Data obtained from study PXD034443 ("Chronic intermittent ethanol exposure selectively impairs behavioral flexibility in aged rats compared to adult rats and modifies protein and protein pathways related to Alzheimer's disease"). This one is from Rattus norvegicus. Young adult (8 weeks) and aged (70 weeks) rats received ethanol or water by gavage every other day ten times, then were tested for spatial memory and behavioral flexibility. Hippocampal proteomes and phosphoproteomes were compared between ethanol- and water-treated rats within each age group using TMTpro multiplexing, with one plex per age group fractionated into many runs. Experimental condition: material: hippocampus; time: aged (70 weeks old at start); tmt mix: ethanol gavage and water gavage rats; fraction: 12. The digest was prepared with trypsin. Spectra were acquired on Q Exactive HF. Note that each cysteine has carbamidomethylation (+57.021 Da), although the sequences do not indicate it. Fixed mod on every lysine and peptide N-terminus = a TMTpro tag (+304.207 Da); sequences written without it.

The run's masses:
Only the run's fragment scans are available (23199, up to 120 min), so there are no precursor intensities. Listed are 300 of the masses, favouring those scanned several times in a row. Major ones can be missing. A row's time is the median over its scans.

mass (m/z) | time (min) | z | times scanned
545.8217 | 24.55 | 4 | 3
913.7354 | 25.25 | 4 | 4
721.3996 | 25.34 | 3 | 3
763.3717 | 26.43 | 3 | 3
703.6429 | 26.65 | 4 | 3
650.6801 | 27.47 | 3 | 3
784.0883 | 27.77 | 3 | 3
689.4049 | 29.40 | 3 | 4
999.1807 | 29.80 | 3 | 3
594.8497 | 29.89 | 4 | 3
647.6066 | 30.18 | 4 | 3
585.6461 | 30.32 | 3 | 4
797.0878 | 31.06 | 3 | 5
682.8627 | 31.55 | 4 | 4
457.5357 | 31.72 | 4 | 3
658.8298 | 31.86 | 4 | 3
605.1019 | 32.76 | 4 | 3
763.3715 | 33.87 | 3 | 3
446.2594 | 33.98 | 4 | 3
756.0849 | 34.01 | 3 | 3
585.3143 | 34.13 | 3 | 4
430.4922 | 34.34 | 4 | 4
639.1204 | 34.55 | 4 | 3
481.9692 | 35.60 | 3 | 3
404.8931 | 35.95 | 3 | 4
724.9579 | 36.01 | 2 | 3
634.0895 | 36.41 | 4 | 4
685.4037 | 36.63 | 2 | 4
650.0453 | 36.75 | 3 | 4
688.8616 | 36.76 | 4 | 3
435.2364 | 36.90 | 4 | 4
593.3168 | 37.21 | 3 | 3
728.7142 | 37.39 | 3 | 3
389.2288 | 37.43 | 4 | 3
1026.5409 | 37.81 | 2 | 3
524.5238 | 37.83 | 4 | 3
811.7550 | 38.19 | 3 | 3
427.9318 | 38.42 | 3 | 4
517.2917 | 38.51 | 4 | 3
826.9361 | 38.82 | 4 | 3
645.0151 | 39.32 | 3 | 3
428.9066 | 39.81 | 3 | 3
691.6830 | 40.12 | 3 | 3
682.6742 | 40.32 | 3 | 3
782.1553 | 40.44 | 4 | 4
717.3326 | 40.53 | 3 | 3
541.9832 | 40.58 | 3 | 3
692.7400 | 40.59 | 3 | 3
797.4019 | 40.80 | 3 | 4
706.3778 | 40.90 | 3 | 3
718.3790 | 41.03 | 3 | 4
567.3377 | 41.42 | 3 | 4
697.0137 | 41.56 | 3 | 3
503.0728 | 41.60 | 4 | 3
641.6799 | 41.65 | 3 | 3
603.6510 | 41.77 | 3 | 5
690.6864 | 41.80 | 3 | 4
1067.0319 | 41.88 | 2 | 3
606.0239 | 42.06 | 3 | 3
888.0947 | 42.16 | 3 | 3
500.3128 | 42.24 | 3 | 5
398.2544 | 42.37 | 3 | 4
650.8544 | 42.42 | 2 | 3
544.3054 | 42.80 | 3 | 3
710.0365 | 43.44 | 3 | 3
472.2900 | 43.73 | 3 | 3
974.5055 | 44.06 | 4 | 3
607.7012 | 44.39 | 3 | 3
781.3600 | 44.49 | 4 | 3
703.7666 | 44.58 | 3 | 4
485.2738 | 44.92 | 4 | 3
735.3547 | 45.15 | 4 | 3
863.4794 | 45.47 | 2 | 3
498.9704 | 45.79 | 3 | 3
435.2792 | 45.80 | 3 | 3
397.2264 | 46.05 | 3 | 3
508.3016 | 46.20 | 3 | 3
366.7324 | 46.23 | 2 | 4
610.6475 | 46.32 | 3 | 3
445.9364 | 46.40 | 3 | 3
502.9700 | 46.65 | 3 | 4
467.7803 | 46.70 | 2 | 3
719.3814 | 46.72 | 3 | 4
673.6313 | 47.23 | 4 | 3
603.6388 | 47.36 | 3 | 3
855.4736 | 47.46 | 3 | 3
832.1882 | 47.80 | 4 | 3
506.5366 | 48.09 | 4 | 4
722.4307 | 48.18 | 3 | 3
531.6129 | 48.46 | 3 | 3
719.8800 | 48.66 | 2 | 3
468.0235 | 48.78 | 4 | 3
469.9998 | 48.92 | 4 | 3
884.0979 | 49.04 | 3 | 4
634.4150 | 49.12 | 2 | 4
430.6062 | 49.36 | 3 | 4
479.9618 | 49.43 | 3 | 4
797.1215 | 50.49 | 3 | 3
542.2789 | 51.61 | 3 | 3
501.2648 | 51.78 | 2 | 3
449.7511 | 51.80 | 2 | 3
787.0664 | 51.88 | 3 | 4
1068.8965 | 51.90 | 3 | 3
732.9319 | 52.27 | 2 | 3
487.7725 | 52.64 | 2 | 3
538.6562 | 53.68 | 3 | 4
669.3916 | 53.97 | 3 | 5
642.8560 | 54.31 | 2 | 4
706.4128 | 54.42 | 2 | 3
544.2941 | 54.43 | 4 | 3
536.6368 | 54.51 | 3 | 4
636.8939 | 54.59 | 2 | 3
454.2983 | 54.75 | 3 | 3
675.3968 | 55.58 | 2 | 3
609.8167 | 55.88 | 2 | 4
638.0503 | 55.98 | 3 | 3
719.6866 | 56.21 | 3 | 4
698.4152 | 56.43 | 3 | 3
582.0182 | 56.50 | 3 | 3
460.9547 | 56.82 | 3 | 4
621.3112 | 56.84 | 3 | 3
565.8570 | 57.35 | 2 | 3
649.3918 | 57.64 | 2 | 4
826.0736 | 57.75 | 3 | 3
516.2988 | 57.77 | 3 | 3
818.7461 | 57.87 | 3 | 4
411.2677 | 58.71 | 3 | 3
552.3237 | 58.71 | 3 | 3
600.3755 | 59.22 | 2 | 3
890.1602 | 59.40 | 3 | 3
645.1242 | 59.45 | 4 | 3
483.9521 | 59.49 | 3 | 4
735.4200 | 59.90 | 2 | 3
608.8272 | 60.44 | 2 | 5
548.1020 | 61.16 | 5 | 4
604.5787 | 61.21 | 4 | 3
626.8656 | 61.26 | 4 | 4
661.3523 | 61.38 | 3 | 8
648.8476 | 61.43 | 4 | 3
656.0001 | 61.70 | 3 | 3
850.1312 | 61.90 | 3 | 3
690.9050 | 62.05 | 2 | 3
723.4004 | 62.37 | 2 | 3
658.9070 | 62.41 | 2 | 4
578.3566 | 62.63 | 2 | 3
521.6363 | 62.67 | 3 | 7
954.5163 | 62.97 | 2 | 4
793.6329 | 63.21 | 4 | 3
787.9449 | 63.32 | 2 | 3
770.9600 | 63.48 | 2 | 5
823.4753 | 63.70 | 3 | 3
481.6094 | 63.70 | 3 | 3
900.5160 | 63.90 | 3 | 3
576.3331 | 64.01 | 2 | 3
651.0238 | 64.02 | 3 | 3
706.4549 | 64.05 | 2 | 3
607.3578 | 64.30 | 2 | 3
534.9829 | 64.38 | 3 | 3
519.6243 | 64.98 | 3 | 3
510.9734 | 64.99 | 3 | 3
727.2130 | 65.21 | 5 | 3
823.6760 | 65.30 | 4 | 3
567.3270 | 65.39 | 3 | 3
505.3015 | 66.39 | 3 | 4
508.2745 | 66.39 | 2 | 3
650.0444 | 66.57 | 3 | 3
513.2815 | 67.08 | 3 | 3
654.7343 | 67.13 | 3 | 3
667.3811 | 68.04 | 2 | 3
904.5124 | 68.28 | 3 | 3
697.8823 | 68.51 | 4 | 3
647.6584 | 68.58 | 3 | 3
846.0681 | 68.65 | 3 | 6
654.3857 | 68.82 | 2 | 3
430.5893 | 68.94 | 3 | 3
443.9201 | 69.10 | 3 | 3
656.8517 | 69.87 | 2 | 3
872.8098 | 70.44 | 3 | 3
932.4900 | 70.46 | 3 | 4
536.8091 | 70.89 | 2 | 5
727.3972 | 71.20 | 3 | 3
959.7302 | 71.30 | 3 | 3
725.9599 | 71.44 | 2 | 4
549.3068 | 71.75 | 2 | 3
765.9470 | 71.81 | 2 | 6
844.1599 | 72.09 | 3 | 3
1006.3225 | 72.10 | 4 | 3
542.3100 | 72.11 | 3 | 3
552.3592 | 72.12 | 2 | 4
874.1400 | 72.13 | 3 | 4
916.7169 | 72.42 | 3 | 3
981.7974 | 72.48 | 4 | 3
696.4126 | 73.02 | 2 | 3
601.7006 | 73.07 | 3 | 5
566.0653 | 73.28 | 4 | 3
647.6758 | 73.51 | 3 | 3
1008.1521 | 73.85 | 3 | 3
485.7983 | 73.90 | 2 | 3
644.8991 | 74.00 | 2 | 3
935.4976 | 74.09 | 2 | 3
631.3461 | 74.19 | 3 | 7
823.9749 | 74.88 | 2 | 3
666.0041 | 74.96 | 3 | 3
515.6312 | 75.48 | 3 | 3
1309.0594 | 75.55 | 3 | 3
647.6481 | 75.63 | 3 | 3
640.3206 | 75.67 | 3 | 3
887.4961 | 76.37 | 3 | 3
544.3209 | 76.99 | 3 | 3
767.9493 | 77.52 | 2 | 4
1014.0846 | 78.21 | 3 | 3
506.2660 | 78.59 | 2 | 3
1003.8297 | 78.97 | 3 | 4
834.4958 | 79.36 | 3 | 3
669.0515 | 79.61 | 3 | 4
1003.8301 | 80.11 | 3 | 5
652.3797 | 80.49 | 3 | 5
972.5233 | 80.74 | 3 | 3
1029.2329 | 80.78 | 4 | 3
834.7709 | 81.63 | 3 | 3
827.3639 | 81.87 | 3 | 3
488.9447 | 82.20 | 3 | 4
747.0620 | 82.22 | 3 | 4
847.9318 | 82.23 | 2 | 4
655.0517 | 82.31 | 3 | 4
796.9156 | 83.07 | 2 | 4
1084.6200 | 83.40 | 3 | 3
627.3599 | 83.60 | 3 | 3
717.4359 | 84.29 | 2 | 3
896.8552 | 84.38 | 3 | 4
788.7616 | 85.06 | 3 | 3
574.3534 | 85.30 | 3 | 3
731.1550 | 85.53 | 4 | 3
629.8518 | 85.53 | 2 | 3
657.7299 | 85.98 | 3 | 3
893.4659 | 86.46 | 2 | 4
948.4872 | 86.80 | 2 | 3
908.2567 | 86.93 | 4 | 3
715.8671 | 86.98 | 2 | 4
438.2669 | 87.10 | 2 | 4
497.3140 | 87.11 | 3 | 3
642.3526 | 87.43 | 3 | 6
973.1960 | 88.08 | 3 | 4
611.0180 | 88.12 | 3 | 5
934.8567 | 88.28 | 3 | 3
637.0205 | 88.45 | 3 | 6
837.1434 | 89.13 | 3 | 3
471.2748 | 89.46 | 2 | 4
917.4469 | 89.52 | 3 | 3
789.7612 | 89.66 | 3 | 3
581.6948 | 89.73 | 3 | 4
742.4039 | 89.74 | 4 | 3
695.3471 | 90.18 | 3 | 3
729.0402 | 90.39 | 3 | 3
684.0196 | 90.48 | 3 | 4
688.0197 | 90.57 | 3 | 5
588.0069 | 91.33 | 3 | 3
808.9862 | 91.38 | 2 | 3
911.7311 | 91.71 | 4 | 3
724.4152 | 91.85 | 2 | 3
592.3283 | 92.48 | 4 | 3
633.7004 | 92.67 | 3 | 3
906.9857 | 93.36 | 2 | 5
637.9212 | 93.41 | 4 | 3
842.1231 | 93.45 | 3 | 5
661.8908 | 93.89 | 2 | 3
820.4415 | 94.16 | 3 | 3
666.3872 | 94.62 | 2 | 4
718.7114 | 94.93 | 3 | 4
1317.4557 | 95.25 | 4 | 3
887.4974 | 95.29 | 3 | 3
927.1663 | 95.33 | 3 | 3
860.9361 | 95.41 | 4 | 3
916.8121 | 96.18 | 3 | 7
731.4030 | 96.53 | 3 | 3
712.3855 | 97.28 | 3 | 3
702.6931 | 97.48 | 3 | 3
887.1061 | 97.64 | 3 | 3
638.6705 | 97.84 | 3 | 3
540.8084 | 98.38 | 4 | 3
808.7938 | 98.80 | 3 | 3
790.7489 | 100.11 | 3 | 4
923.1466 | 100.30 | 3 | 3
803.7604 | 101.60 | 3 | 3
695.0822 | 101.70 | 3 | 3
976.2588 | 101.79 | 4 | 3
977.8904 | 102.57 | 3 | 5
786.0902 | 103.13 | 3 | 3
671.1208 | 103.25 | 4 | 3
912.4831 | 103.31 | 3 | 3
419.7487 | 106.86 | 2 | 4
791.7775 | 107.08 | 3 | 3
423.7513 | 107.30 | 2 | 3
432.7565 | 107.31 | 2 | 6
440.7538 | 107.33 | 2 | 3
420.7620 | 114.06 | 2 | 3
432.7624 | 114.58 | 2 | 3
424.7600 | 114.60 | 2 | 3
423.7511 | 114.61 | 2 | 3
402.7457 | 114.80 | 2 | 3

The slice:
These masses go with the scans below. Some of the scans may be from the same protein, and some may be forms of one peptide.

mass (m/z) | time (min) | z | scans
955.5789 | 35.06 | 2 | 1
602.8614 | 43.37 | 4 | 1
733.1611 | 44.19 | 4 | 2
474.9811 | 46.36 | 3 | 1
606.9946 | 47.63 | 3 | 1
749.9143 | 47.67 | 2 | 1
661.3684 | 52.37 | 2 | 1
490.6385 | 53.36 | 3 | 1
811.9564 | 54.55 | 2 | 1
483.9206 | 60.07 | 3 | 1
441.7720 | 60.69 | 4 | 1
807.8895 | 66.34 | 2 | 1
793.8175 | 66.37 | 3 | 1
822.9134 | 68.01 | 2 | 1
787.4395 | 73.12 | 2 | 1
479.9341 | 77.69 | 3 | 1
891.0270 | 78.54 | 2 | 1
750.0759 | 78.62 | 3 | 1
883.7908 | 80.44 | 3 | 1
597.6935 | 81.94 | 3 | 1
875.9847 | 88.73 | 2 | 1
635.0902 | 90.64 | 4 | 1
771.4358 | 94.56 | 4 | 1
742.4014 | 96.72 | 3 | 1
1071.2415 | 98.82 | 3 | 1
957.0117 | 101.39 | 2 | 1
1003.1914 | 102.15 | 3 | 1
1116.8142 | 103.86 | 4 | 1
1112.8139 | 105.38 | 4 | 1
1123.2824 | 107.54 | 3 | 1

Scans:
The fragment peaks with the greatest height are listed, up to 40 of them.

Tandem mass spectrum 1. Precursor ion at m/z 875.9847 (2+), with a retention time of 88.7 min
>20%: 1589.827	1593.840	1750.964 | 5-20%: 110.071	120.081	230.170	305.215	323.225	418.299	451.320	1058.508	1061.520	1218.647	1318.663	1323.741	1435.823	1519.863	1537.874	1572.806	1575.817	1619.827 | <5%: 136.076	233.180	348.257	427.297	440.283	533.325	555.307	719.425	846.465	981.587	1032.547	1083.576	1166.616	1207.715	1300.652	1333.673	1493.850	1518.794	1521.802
Interpretation: IDSVWPFEK + a sodium ion in place of a proton (+21.982 Da) (site open) - tentative, 40%; alternatively none of these - tentative, 60%
From: Synaptic vesicle membrane protein VAT-1 homolog (Vat1, Q3MIE4), if the peptide is right
Fragment assignments:
451.320  y1
846.465  y4
1032.547  y5
1218.647  y7
1333.673  y8
418.299  b1
533.325  b2
719.425  b4
1300.652  b8
1750.964  prec
120.081  imm F
305.215  cleaved tag

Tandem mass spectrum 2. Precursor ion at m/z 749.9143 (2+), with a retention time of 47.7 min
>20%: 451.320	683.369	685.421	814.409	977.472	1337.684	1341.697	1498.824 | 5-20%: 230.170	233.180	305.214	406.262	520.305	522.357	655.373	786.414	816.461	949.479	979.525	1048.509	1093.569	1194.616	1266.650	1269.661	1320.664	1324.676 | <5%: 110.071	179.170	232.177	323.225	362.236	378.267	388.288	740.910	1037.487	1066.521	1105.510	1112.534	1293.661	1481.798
Interpretation: TNYMYAK - firm, 99%
From: Neuronal pentraxin-1 (Nptx1, P47971)
Fragment assignments:
451.320  y1
522.357  y2
685.421  y3
816.461  y4
979.525  y5
1093.569  y6
406.262  b1
520.305  b2
683.369  b3
814.409  b4
977.472  b5
1048.509  b6
378.267  a1
655.373  a3
786.414  a4
949.479  a5
740.910  prec-H2O++
1498.824  prec
305.214  cleaved tag

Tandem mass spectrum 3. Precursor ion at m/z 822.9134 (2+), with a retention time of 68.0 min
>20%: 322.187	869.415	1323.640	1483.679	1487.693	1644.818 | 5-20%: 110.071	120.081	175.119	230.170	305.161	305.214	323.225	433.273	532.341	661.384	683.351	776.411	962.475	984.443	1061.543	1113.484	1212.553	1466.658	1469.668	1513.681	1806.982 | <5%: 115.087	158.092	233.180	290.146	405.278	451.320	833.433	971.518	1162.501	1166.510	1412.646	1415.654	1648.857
Interpretation: QVEDGEVFDFR - firm, 99%
From: Nck-associated protein 1 (Nckap1, P55161)
Fragment assignments:
175.119  y1
322.187  y2
683.351  y5
869.415  y7
984.443  y8
1113.484  y9
1212.553  y10
433.273  b1
532.341  b2
661.384  b3
776.411  b4
833.433  b5
962.475  b6
1061.543  b7
1323.640  b9
158.092  y1-NH3
305.161  y2-NH3
405.278  a1
1644.818  prec
120.081  imm F
305.214  cleaved tag

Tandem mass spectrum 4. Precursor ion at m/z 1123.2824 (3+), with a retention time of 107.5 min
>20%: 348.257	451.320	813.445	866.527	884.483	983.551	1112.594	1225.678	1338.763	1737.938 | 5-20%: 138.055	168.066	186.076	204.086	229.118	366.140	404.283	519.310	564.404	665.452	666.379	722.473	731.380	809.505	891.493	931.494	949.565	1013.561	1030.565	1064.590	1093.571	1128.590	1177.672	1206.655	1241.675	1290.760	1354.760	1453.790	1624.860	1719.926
Interpretation: VDFFAVELLDGNLYLLLDM[Oxidation]GSGTIK - firm, 99%
From: RCG20754, isoform CRA_a (rCG_20754, A6JEB7)
Fragment assignments:
451.320  y1
564.404  y2
665.452  y3
722.473  y4
809.505  y5
866.527  y6
1013.561  y7
1128.590  y8
1241.675  y9
1354.760  y10
404.283  b1
519.310  b2
666.379  b3
813.445  b4
884.483  b5
983.551  b6
1112.594  b7
1225.678  b8
1338.763  b9
1453.790  b10
1624.860  b12
1737.938  b13
949.565  y7-CH4SO
1064.590  y8-CH4SO
1177.672  y9-CH4SO
1290.760  y10-CH4SO
1719.926  b13-H2O
229.118  internal VE

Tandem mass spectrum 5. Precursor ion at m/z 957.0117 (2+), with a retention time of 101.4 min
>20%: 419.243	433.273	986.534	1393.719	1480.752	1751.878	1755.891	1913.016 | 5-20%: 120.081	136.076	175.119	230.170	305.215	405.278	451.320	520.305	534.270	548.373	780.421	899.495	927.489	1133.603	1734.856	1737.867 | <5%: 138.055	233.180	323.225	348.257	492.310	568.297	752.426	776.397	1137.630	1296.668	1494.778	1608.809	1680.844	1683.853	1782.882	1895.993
Interpretation: QSPYFPLLEDLMR - firm, 99%
From: Calmodulin-regulated spectrin-associated protein 1 (Camsap1, D3Z8E6)
Fragment assignments:
175.119  y1
419.243  y3
534.270  y4
776.397  y6
986.534  y8
1133.603  y9
1296.668  y10
1393.719  y11
1480.752  y12
433.273  b1
520.305  b2
780.421  b4
927.489  b5
1137.630  b7
1494.778  b10
405.278  a1
492.310  a2
752.426  a4
899.495  a5
1913.016  prec
568.297  internal PLLED
120.081  imm F
136.076  imm Y
305.215  cleaved tag

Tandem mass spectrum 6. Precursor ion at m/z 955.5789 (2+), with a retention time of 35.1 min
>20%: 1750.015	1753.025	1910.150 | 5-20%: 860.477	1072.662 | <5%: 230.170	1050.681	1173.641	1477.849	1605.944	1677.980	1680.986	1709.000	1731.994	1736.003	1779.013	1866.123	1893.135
Interpretation: KVVDNTTAK and a sodium ion in place of a proton (+21.982 Da), position not fixed by the fragments - tentative, 40%; alternatively none of these - tentative, 60%
From: Ras-related protein Rab-1B (Rab1b, P10536), if the peptide is right
Fragment assignments:
1173.641  y8
1072.662  b4
1910.150  prec

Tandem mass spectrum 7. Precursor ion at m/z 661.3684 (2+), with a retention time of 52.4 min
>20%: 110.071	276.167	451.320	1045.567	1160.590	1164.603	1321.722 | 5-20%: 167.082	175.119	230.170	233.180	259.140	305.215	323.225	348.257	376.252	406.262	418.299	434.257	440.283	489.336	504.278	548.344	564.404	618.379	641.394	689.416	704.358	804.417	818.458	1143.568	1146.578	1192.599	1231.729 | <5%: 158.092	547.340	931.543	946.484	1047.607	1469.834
Interpretation: ALEAELDTR - firm, 99%
From: APC regulator of WNT signaling pathway 2 (Apc2, A0ABK0LAD0)
Fragment assignments:
175.119  y1
276.167  y2
504.278  y4
704.358  y6
946.484  y8
376.252  b1
489.336  b2
618.379  b3
689.416  b4
818.458  b5
931.543  b6
158.092  y1-NH3
259.140  y2-NH3
348.257  a1
1321.722  prec
305.215  cleaved tag

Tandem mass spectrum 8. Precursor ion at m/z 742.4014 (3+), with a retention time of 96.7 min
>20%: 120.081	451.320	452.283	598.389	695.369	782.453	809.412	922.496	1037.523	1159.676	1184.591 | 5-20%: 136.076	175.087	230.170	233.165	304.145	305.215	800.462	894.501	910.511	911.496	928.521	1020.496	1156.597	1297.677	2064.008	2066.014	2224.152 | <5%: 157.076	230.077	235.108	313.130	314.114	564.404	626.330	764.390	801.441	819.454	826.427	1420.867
Interpretation: FQDNLDFIQW[Oxidation]FK - good, 90%
From: Microtubule-associated protein RP/EB family member 2 (Mapre2, Q3B8Q0)
Fragment assignments:
451.320  y1
598.389  y2
800.462  y3
928.521  y4
452.283  b1
695.369  b3
809.412  b4
922.496  b5
1037.523  b6
1184.591  b7
1297.677  b8
782.453  y3-H2O
910.511  y4-H2O
911.496  y4-NH3
1020.496  b6-NH3
894.501  a5
1156.597  a7
230.077  internal DN
120.081  imm F
305.215  cleaved tag

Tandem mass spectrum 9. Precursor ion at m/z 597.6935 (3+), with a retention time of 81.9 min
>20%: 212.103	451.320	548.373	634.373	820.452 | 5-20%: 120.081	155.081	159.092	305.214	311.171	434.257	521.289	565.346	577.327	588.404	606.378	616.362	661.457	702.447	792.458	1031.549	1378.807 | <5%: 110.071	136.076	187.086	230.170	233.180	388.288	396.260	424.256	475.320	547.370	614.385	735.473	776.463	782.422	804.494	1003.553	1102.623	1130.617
Interpretation: ESIWPGGVLPK - firm, 99%
From: Sorting nexin 19 (Snx19, D3ZXB9)
Fragment assignments:
451.320  y1
548.373  y2
661.457  y3
434.257  b1
521.289  b2
634.373  b3
820.452  b4
1031.549  b7
1130.617  b8
616.362  b3-H2O
606.378  a3
792.458  a4
1003.553  a7
1102.623  a8
155.081  internal PG
212.103  internal PGG
311.171  internal PGGV
424.256  internal PGGVL
159.092  imm W
305.214  cleaved tag

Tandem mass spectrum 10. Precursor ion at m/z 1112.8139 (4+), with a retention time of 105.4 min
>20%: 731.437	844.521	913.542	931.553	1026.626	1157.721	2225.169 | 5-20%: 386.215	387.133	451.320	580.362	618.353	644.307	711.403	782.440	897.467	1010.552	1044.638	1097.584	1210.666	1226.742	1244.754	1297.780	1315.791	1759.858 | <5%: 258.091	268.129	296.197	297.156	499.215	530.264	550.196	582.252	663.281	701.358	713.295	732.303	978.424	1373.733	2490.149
Interpretation: NAQLLSLISAPSTMLNPAQSDTMPCEYLSLDAMEK - firm, 99%
From: Nck-associated protein 1 (Nckap1, P55161)
Fragment assignments:
451.320  y1
580.362  y2
711.403  y3
782.440  y4
897.467  y5
1010.552  y6
1097.584  y7
1210.666  y8
1373.733  y9
1759.858  y12
2490.149  y19
618.353  b3
731.437  b4
844.521  b5
931.553  b6
1044.638  b7
1157.721  b8
1244.754  b9
1315.791  b10
913.542  b6-H2O
1026.626  b7-H2O
1226.742  b9-H2O
1297.780  b10-H2O
258.091  internal PC
297.156  internal PAQ
387.133  internal PCE
499.215  internal PAQSD
530.264  internal PSTML
550.196  internal PCEY
644.307  internal PSTMLN
663.281  internal PCEYL

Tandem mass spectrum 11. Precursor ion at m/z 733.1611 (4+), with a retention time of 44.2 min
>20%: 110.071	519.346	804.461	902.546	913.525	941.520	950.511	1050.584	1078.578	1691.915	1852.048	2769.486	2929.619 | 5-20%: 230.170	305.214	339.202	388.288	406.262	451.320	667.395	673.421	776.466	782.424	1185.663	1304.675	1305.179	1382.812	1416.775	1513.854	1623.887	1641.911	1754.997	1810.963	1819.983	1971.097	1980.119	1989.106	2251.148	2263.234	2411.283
Interpretation: TLPGMHHPIQMKPADSEK - firm, 99%
From: CUGBP Elav-like family member 2 (Celf2, Q792H5)
Fragment assignments:
451.320  y1
667.395  y3
782.424  y4
950.511  y6
1382.812  y7
1513.854  y8
1641.911  y9
1754.997  y10
1852.048  y11
1989.106  y12
2411.283  y16
406.262  b1
519.346  b2
673.421  b4
804.461  b5
941.520  b6
1078.578  b7
1416.775  b10
1980.119  b12
2263.234  b15
1971.097  y12-H2O
776.466  a5
913.525  a6
1050.584  a7
2929.619  prec
339.202  internal PIQ
902.546  internal PIQMK
110.071  imm H
305.214  cleaved tag

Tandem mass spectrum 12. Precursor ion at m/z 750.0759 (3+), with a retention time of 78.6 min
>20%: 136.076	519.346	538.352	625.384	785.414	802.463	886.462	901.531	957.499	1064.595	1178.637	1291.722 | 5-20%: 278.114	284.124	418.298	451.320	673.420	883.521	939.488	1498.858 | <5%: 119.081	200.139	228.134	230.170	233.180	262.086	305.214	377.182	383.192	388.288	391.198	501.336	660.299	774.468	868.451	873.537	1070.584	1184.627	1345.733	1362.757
Interpretation: LTPGEVYNLATCSSK - firm, 99%
From: Neuronal pentraxin-1 (Nptx1, P47971)
Fragment assignments:
451.320  y1
538.352  y2
625.384  y3
785.414  y4
886.462  y5
957.499  y6
1070.584  y7
1184.627  y8
418.298  b1
519.346  b2
673.420  b4
802.463  b5
901.531  b6
1064.595  b7
1178.637  b8
1291.722  b9
1362.757  b10
868.451  y5-H2O
939.488  y6-H2O
501.336  b2-H2O
883.521  b6-H2O
1345.733  b10-NH3
774.468  a5
873.537  a6
200.139  internal NL-CO
228.134  internal NL
262.086  internal TC
278.114  internal YN
284.124  internal PGE
377.182  internal VYN
383.192  internal PGEV
391.198  internal YNL
660.299  internal PGEVYN
136.076  imm Y
305.214  cleaved tag

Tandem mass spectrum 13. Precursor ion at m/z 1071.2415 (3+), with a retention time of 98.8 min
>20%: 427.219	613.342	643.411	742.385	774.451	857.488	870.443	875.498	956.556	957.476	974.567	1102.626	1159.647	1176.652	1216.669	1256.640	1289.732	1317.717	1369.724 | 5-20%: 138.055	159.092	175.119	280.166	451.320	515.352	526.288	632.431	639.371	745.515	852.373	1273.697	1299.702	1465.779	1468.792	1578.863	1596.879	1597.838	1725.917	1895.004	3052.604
Interpretation: PLQMTVQGGTPSLEVLWLSQEPAAQAR - firm, 99%
From: Constitutive coactivator of peroxisome proliferator-activated receptor gamma (Fam120b, A0A0G2K8J8)
Fragment assignments:
175.119  y1
613.342  y6
742.385  y7
870.443  y8
957.476  y9
1256.640  y11
1369.724  y12
1468.792  y13
1597.838  y14
1895.004  y17
515.352  b2
643.411  b3
774.451  b4
875.498  b5
974.567  b6
1102.626  b7
1159.647  b8
1216.669  b9
1317.717  b10
857.488  b5-H2O
956.556  b6-H2O
1299.702  b10-H2O
1596.879  b13-H2O
1725.917  b14-H2O
427.219  internal PSLE
526.288  internal PSLEV
639.371  internal PSLEVL
159.092  imm W

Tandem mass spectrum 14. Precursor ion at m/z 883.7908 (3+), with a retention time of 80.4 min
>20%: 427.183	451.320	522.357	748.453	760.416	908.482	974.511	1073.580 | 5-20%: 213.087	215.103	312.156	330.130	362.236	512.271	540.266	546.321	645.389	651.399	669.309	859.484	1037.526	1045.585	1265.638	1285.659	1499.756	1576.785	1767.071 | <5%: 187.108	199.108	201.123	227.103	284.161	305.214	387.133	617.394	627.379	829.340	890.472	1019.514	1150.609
Interpretation: GPSVDVDVPDVDLECPEAK - firm, 99%
From: AHNAK nucleoprotein (Ahnak, A0ABK0LFP9)
Fragment assignments:
451.320  y1
522.357  y2
651.399  y3
748.453  y4
908.482  y5
1037.526  y6
1150.609  y7
1265.638  y8
1576.785  y11
362.236  b1
546.321  b3
645.389  b4
760.416  b5
859.484  b6
974.511  b7
1073.580  b8
1285.659  b10
1499.756  b12
890.472  y5-H2O
1019.514  y6-H2O
627.379  b4-H2O
617.394  a4
1045.585  a8
187.108  internal SV
199.108  internal PE-CO
213.087  internal PD
215.103  internal VD
227.103  internal PE
284.161  internal PSV
312.156  internal DVP
330.130  internal DVD
387.133  internal ECP
427.183  internal DVPD
540.266  internal PDVDL
669.309  internal PDVDLE
305.214  cleaved tag

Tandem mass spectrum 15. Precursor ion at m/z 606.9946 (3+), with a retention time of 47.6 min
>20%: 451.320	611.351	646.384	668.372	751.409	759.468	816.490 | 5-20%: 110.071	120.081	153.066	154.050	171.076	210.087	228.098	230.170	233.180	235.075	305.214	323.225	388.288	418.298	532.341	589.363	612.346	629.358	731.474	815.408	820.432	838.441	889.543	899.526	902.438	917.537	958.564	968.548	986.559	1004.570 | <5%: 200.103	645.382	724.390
Interpretation: LNGGLGTSM[Oxidation]GCK - firm, 99%
From: UTP--glucose-1-phosphate uridylyltransferase (Ugp2, A0A9K3Y8H8)
Fragment assignments:
451.320  y1
611.351  y2
668.372  y3
815.408  y4
902.438  y5
418.298  b1
532.341  b2
589.363  b3
646.384  b4
759.468  b5
816.490  b6
917.537  b7
1004.570  b8
751.409  y4-CH4SO
838.441  y5-CH4SO
629.358  b4-NH3
899.526  b7-H2O
986.559  b8-H2O
731.474  a5
889.543  a7
235.075  internal SM[Oxidation]
305.214  cleaved tag

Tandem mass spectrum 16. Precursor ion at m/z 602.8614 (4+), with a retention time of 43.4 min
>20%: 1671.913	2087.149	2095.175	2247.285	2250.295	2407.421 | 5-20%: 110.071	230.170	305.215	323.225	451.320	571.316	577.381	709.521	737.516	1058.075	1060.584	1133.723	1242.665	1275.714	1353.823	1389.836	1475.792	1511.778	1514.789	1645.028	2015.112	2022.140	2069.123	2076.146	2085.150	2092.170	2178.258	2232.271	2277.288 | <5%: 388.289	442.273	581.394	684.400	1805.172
Interpretation: KPVAEAGGAWRPEK - good, 90%
From: APC regulator of WNT signaling pathway 2 (Apc2, A0ABK0LAD0)
Fragment assignments:
451.320  y1
1275.714  y9
1475.792  y11
1671.913  y13
737.516  b1
1133.723  b5
1389.836  b9
709.521  a1
305.215  cleaved tag

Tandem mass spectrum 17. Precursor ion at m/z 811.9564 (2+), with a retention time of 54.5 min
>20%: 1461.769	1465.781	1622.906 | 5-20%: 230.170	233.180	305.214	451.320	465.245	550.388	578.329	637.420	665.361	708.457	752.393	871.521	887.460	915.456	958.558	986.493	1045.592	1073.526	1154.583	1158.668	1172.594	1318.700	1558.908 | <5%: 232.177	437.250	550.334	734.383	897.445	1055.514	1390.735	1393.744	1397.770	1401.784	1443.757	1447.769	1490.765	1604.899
Interpretation: CLSSYASVK - firm, 99%
From: Constitutive coactivator of peroxisome proliferator-activated receptor gamma (Fam120b, A0A0G2K8J8)
Fragment assignments:
451.320  y1
550.388  y2
637.420  y3
708.457  y4
871.521  y5
958.558  y6
1045.592  y7
1158.668  y8
465.245  b1
578.329  b2
665.361  b3
752.393  b4
915.456  b5
986.493  b6
1073.526  b7
1172.594  b8
734.383  b4-H2O
897.445  b5-H2O
1055.514  b7-H2O
1154.583  b8-H2O
437.250  a1
550.334  a2
887.460  a5
1622.906  prec
305.214  cleaved tag

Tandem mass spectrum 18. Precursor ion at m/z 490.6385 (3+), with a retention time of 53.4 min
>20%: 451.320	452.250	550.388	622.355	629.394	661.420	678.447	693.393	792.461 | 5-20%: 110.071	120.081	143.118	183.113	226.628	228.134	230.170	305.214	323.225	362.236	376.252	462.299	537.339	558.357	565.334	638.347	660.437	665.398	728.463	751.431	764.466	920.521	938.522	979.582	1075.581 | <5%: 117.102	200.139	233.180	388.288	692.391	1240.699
Interpretation: M[Oxidation]LGAVQVK - firm, 99%
From: Syntaxin-binding protein 6 (Stxbp6, A0A8I6AIW8)
Fragment assignments:
451.320  y1
550.388  y2
678.447  y3
452.250  b1
565.334  b2
622.355  b3
693.393  b4
792.461  b5
920.521  b6
660.437  y3-H2O
661.420  y3-NH3
558.357  b3-CH4SO
629.394  b4-CH4SO
728.463  b5-CH4SO
537.339  a2
665.398  a4
764.466  a5
200.139  internal VQ-CO
228.134  internal VQ
305.214  cleaved tag

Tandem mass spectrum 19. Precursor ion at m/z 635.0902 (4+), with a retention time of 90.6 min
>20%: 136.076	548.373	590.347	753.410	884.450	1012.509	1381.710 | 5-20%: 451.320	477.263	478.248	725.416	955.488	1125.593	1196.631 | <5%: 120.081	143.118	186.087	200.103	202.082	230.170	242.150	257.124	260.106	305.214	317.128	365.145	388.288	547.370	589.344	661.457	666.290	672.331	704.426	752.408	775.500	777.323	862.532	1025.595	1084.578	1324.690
Interpretation: GDLYMAGLAQGMYSNLPK - firm, 99%
From: RCG20754, isoform CRA_a (rCG_20754, A6JEB7)
Fragment assignments:
451.320  y1
548.373  y2
661.457  y3
775.500  y4
862.532  y5
1025.595  y6
477.263  b2
590.347  b3
753.410  b4
884.450  b5
955.488  b6
1012.509  b7
1125.593  b8
1196.631  b9
1324.690  b10
1381.710  b11
725.416  a4
186.087  internal QG
200.103  internal AQ
202.082  internal SN
242.150  internal AGL
257.124  internal AQG
260.106  internal MAG
317.128  internal QGM
365.145  internal YSN
136.076  imm Y
305.214  cleaved tag

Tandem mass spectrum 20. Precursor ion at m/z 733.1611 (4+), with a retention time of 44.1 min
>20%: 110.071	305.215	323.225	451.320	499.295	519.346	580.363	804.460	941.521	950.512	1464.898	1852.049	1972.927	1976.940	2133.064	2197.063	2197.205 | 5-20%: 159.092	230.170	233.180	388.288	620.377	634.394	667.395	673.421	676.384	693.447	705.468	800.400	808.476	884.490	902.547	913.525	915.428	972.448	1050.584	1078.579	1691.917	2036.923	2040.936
Same precursor as scan 11 and at about the same time. Recurring here: that scan's b4, b5, b6, b7, y1, y3, y6 and y11.
Interpretation: TLPGMHHPIQMKPADSEK - firm, 99%
From: CUGBP Elav-like family member 2 (Celf2, Q792H5)
Fragment assignments:
451.320  y1
580.363  y2
667.395  y3
950.512  y6
1852.049  y11
519.346  b2
673.421  b4
804.460  b5
941.521  b6
1078.579  b7
913.525  a6
1050.584  a7
902.547  internal PIQMK
110.071  imm H
305.215  cleaved tag

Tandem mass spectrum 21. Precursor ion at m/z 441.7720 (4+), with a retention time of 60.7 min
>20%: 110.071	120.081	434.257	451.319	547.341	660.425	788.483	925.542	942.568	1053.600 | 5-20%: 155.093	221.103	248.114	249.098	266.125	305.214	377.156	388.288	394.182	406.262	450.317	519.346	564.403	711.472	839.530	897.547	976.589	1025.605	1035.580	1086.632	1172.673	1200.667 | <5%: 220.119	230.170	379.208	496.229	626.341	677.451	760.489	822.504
Interpretation: ELLQHQFLK - firm, 99%
From: Serine/threonine-protein kinase PAK 1 (Pak1, P35465)
Fragment assignments:
451.319  y1
564.403  y2
711.472  y3
839.530  y4
976.589  y5
434.257  b1
547.341  b2
660.425  b3
788.483  b4
925.542  b5
1053.600  b6
1200.667  b7
822.504  y4-NH3
406.262  a1
519.346  a2
760.489  a4
897.547  a5
1025.605  a6
1172.673  a7
266.125  internal QH
379.208  internal LQH
394.182  internal QHQ
110.071  imm H
120.081  imm F
305.214  cleaved tag

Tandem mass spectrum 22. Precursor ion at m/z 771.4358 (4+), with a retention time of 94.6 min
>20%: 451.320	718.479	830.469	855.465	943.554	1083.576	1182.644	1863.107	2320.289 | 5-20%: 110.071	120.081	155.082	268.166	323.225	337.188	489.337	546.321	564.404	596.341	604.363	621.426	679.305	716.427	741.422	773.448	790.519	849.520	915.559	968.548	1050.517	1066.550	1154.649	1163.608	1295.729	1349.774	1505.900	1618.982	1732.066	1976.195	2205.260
Interpretation: GPSIGGGLPGISIQGPEGNLQMPGIK - good, 90%
From: AHNAK nucleoprotein (Ahnak, A0ABK0LFP9)
Fragment assignments:
451.320  y1
564.404  y2
621.426  y3
718.479  y4
849.520  y5
546.321  b3
716.427  b5
773.448  b6
830.469  b7
943.554  b8
915.559  a8
155.082  internal PG
268.166  internal GLP
596.341  internal PGISIQ

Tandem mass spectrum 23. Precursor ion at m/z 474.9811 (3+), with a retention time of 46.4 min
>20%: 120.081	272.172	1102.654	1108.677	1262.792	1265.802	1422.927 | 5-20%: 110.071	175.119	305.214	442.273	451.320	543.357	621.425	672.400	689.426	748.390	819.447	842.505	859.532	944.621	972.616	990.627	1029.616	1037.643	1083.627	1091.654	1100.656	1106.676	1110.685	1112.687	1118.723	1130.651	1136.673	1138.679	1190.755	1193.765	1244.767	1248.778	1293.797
Interpretation: RVELGIK - good, 90%
From: Synergin gamma (Synrg, Q9JKC9)
Fragment assignments:
451.320  y1
621.425  y3
689.426  b3
859.532  b5
972.616  b6
543.357  b2-NH3
672.400  b3-NH3
842.505  b5-NH3
944.621  a6
1422.927  prec
305.214  cleaved tag

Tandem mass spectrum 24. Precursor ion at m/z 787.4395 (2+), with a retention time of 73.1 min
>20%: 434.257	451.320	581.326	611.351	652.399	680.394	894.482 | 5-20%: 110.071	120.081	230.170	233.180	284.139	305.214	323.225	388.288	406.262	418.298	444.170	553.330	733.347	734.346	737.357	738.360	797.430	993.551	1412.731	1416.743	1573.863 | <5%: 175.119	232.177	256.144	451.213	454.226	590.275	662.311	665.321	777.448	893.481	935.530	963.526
Interpretation: EFVPWCK - firm, 99%
From: Coenzyme Q-binding protein COQ10 homolog B, mitochondrial (Coq10a, A0A0G2JYY6)
Fragment assignments:
451.320  y1
611.351  y2
797.430  y3
894.482  y4
993.551  y5
434.257  b1
581.326  b2
680.394  b3
777.448  b4
963.526  b5
406.262  a1
553.330  a2
652.399  a3
935.530  a5
1573.863  prec
256.144  internal PW-CO
284.139  internal PW
444.170  internal PWC
120.081  imm F
305.214  cleaved tag

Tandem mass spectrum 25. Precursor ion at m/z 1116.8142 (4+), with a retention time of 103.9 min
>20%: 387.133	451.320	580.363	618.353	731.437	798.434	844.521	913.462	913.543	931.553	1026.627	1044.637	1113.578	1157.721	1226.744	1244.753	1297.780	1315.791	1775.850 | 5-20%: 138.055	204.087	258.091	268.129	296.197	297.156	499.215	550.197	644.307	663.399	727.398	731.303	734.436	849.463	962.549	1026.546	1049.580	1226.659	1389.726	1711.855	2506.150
Against scan 10, the neutral mass is about 16.00 Da heavier. Shared peaks include that scan's b5, b6, b7, b8, b9, b10, y1 and y2. Moved by the same mass: that scan's y3 to 727.398, y4 to 798.434, y5 to 913.462, y6 to 1026.546, y7 to 1113.578.
Interpretation: NAQLLSLISAPSTMLNPAQSDTMPCEYLSLDAM[Oxidation]EK - firm, 99%
From: Nck-associated protein 1 (Nckap1, P55161)
Fragment assignments:
451.320  y1
580.363  y2
727.398  y3
798.434  y4
913.462  y5
1026.546  y6
1113.578  y7
1226.659  y8
1389.726  y9
1775.850  y12
2506.150  y19
618.353  b3
731.437  b4
844.521  b5
931.553  b6
1044.637  b7
1157.721  b8
1244.753  b9
1315.791  b10
663.399  y3-CH4SO
734.436  y4-CH4SO
849.463  y5-CH4SO
962.549  y6-CH4SO
1049.580  y7-CH4SO
1711.855  y12-CH4SO
913.543  b6-H2O
1026.627  b7-H2O
1226.744  b9-H2O
1297.780  b10-H2O
258.091  internal PC
297.156  internal PAQ
387.133  internal PCE
499.215  internal PAQSD
550.197  internal PCEY
644.307  internal PSTMLN

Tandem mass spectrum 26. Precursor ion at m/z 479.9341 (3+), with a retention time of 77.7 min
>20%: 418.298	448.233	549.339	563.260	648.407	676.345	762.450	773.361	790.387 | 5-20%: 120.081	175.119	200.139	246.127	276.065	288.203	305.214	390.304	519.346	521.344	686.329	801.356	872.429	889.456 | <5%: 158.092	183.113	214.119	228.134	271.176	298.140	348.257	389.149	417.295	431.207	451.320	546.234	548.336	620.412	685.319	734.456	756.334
Interpretation: LMVNLDCIR - firm, 99%
From: RCG20754, isoform CRA_a (rCG_20754, A6JEB7)
Fragment assignments:
175.119  y1
288.203  y2
448.233  y3
563.260  y4
676.345  y5
790.387  y6
889.456  y7
418.298  b1
549.339  b2
648.407  b3
762.450  b4
158.092  y1-NH3
271.176  y2-NH3
431.207  y3-NH3
546.234  y4-NH3
773.361  y6-NH3
872.429  y7-NH3
390.304  a1
521.344  a2
620.412  a3
734.456  a4
200.139  internal NL-CO
214.119  internal VN
228.134  internal NL
276.065  internal DC
389.149  internal LDC
305.214  cleaved tag

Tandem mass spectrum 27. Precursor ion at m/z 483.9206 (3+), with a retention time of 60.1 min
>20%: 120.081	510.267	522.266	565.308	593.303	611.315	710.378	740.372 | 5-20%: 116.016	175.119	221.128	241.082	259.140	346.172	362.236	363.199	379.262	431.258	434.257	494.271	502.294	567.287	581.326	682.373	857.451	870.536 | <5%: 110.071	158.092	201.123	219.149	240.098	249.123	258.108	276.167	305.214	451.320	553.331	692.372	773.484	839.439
Interpretation: GCAFVTFSTR - firm, 99%
From: CUGBP Elav-like family member 2 (Celf2, Q792H5)
Fragment assignments:
175.119  y1
276.167  y2
363.199  y3
510.267  y4
611.315  y5
710.378  y6
857.451  y7
362.236  b1
522.266  b2
593.303  b3
740.372  b4
839.439  b5
158.092  y1-NH3
259.140  y2-NH3
346.172  y3-NH3
692.372  y6-H2O
494.271  a2
565.308  a3
201.123  internal VT
221.128  internal TF-CO
249.123  internal TF
120.081  imm F
305.214  cleaved tag

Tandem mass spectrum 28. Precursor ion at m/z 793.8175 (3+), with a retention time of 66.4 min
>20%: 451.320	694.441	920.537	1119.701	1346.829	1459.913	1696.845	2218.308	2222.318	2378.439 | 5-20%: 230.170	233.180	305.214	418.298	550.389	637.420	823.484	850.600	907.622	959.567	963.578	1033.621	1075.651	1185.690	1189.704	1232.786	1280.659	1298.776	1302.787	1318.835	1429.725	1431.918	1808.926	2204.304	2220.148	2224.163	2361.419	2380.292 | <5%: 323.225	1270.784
Interpretation: LKGPDINLPEGSVK - firm, 99%
From: AHNAK nucleoprotein (Ahnak, A0ABK0LFP9)
Fragment assignments:
451.320  y1
550.389  y2
637.420  y3
694.441  y4
823.484  y5
920.537  y6
1033.621  y7
418.298  b1
850.600  b2
907.622  b3
1119.701  b5
1232.786  b6
1346.829  b7
1459.913  b8
1318.835  a7
1431.918  a8
305.214  cleaved tag

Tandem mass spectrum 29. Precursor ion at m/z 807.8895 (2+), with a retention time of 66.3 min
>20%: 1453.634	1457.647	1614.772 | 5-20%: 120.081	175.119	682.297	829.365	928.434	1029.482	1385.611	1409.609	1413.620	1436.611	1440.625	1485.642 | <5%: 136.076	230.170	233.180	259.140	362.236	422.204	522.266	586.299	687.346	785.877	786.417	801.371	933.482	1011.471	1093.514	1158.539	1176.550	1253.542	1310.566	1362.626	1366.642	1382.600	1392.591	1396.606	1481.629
Interpretation: GCCFVTFYTR - firm, 99%
From: CUGBP Elav-like family member 2 (Celf2, Q792H5) (or a close relative)
Fragment assignments:
175.119  y1
586.299  y4
687.346  y5
786.417  y6
933.482  y7
1093.514  y8
1253.542  y9
362.236  b1
522.266  b2
682.297  b3
829.365  b4
928.434  b5
1029.482  b6
1176.550  b7
259.140  y2-NH3
422.204  y3-NH3
1011.471  b6-H2O
1158.539  b7-H2O
801.371  a4
1614.772  prec
120.081  imm F
136.076  imm Y

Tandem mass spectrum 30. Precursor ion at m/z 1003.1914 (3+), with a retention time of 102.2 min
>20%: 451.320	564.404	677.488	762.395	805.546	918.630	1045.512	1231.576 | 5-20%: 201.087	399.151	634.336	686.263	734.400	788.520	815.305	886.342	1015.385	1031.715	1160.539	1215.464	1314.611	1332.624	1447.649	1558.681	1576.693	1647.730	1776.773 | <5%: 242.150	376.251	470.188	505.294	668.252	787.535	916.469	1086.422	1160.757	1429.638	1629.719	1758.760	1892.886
Interpretation: AEEQPGEDATDEAEAEIIQLLK - firm, 99%
From: Tetratricopeptide repeat protein 19, mitochondrial (Ttc19, D4A6D7)
Fragment assignments:
451.320  y1
564.404  y2
677.488  y3
805.546  y4
918.630  y5
1031.715  y6
1160.757  y7
376.251  b1
505.294  b2
634.336  b3
762.395  b4
916.469  b6
1045.512  b7
1160.539  b8
1231.576  b9
1332.624  b10
1447.649  b11
1576.693  b12
1647.730  b13
1776.773  b14
787.535  y4-H2O
788.520  y4-NH3
1314.611  b10-H2O
1429.638  b11-H2O
1558.681  b12-H2O
1629.719  b13-H2O
1758.760  b14-H2O
734.400  a4
201.087  internal EA
242.150  internal IQ
399.151  internal PGED
470.188  internal PGEDA

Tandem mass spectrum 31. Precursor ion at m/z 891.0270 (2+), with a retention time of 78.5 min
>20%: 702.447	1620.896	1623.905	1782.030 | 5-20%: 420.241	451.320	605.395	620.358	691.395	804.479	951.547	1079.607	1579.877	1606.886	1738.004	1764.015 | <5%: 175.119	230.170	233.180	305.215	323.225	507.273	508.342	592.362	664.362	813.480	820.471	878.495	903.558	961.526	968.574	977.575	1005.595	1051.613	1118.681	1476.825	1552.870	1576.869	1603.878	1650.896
Interpretation: DSLAIFQPPGK - firm, 99%
From: CACN subunit beta associated regulatory protein (Cbarp, F1MAS1)
Fragment assignments:
451.320  y1
508.342  y2
605.395  y3
702.447  y4
977.575  y6
420.241  b1
507.273  b2
620.358  b3
691.395  b4
804.479  b5
951.547  b6
1079.607  b7
813.480  y5-NH3
592.362  a3
1051.613  a7
305.215  cleaved tag

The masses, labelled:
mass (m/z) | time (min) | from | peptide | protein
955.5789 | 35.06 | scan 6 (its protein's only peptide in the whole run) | KVVDNTTAK, carrying a sodium ion in place of a proton (+21.982 Da) at an undetermined site (only a guess) | Rab1b, if the peptide is right (rests on one peptide)
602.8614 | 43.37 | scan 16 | KPVAEAGGAWRPEK | Apc2
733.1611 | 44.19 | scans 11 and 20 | TLPGMHHPIQMKPADSEK | Celf2
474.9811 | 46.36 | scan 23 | RVELGIK | Synrg
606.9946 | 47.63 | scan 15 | LNGGLGTSM[Oxidation]GCK | Ugp2
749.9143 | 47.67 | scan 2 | TNYMYAK | Nptx1
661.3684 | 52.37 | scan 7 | ALEAELDTR | Apc2
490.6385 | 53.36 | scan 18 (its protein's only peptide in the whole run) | M[Oxidation]LGAVQVK | Stxbp6 (rests on one peptide)
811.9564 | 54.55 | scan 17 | CLSSYASVK | Fam120b
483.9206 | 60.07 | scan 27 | GCAFVTFSTR | Celf2
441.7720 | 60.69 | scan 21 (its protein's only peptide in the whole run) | ELLQHQFLK | Pak1 (rests on one peptide)
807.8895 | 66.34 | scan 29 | GCCFVTFYTR | Celf2 (or a close relative)
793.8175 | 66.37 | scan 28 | LKGPDINLPEGSVK | Ahnak
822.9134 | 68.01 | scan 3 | QVEDGEVFDFR | Nckap1
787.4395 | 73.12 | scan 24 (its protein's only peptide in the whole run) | EFVPWCK | Coq10a (rests on one peptide)
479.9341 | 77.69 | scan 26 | LMVNLDCIR | RCG20754, isoform CRA_a (A6JEB7)
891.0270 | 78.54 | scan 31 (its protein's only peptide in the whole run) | DSLAIFQPPGK | Cbarp (rests on one peptide)
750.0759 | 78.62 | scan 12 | LTPGEVYNLATCSSK | Nptx1
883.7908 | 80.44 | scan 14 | GPSVDVDVPDVDLECPEAK | Ahnak
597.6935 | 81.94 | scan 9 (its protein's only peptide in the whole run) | ESIWPGGVLPK | Snx19 (rests on one peptide)
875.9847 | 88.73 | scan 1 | IDSVWPFEK + a sodium ion in place of a proton (+21.982 Da) (site open) (only a guess) | Vat1, if the peptide is right
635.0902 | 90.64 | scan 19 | GDLYMAGLAQGMYSNLPK | RCG20754, isoform CRA_a (A6JEB7)
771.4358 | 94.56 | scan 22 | GPSIGGGLPGISIQGPEGNLQMPGIK | Ahnak
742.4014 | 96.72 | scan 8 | FQDNLDFIQW[Oxidation]FK | Mapre2
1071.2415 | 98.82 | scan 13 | PLQMTVQGGTPSLEVLWLSQEPAAQAR | Fam120b
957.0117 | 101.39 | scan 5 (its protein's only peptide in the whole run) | QSPYFPLLEDLMR | Camsap1 (rests on one peptide)
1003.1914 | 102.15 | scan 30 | AEEQPGEDATDEAEAEIIQLLK | Ttc19
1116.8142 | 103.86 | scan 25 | NAQLLSLISAPSTMLNPAQSDTMPCEYLSLDAM[Oxidation]EK | Nckap1
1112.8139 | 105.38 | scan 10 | NAQLLSLISAPSTMLNPAQSDTMPCEYLSLDAMEK | Nckap1
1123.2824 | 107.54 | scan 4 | VDFFAVELLDGNLYLLLDM[Oxidation]GSGTIK | RCG20754, isoform CRA_a (A6JEB7)

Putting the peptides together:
- Scans 2 and 12: 2 peptides of Neuronal pentraxin-1 (Nptx1, P47971). These scans cover residues 236-242 and 386-400 of its 432 residues.
- Scans 3, 10 and 25: 2 peptides of Nck-associated protein 1 (Nckap1, P55161). These scans cover residues 226-260 and 474-484 of its 1128 residues.
- Scans 4, 19 and 26: 3 peptides of RCG20754, isoform CRA_a (rCG_20754, A6JEB7). These scans cover residues 279-303, 519-527 and 764-781 of its 870 residues.
- Scans 7 and 16: 2 peptides of APC regulator of WNT signaling pathway 2 (Apc2, A0ABK0LAD0). These scans cover residues 830-838 and 1825-1838 of its 2388 residues.
- Scans 11, 20, 27 and 29: 3 peptides of CUGBP Elav-like family member 2 (Celf2, Q792H5). These scans cover residues 84-93, 108-125 and 173-182 of its 508 residues. 1 of the peptides could also come from a close relative.
- Scans 13 and 17: 2 peptides of Constitutive coactivator of peroxisome proliferator-activated receptor gamma (Fam120b, A0A0G2K8J8). These scans cover residues 246-254 and 543-569 of its 789 residues.
- Scans 14, 22 and 28: 3 peptides of AHNAK nucleoprotein (Ahnak, A0ABK0LFP9). These scans cover residues 712-725, 2028-2046 and 5275-5300 of its 5678 residues.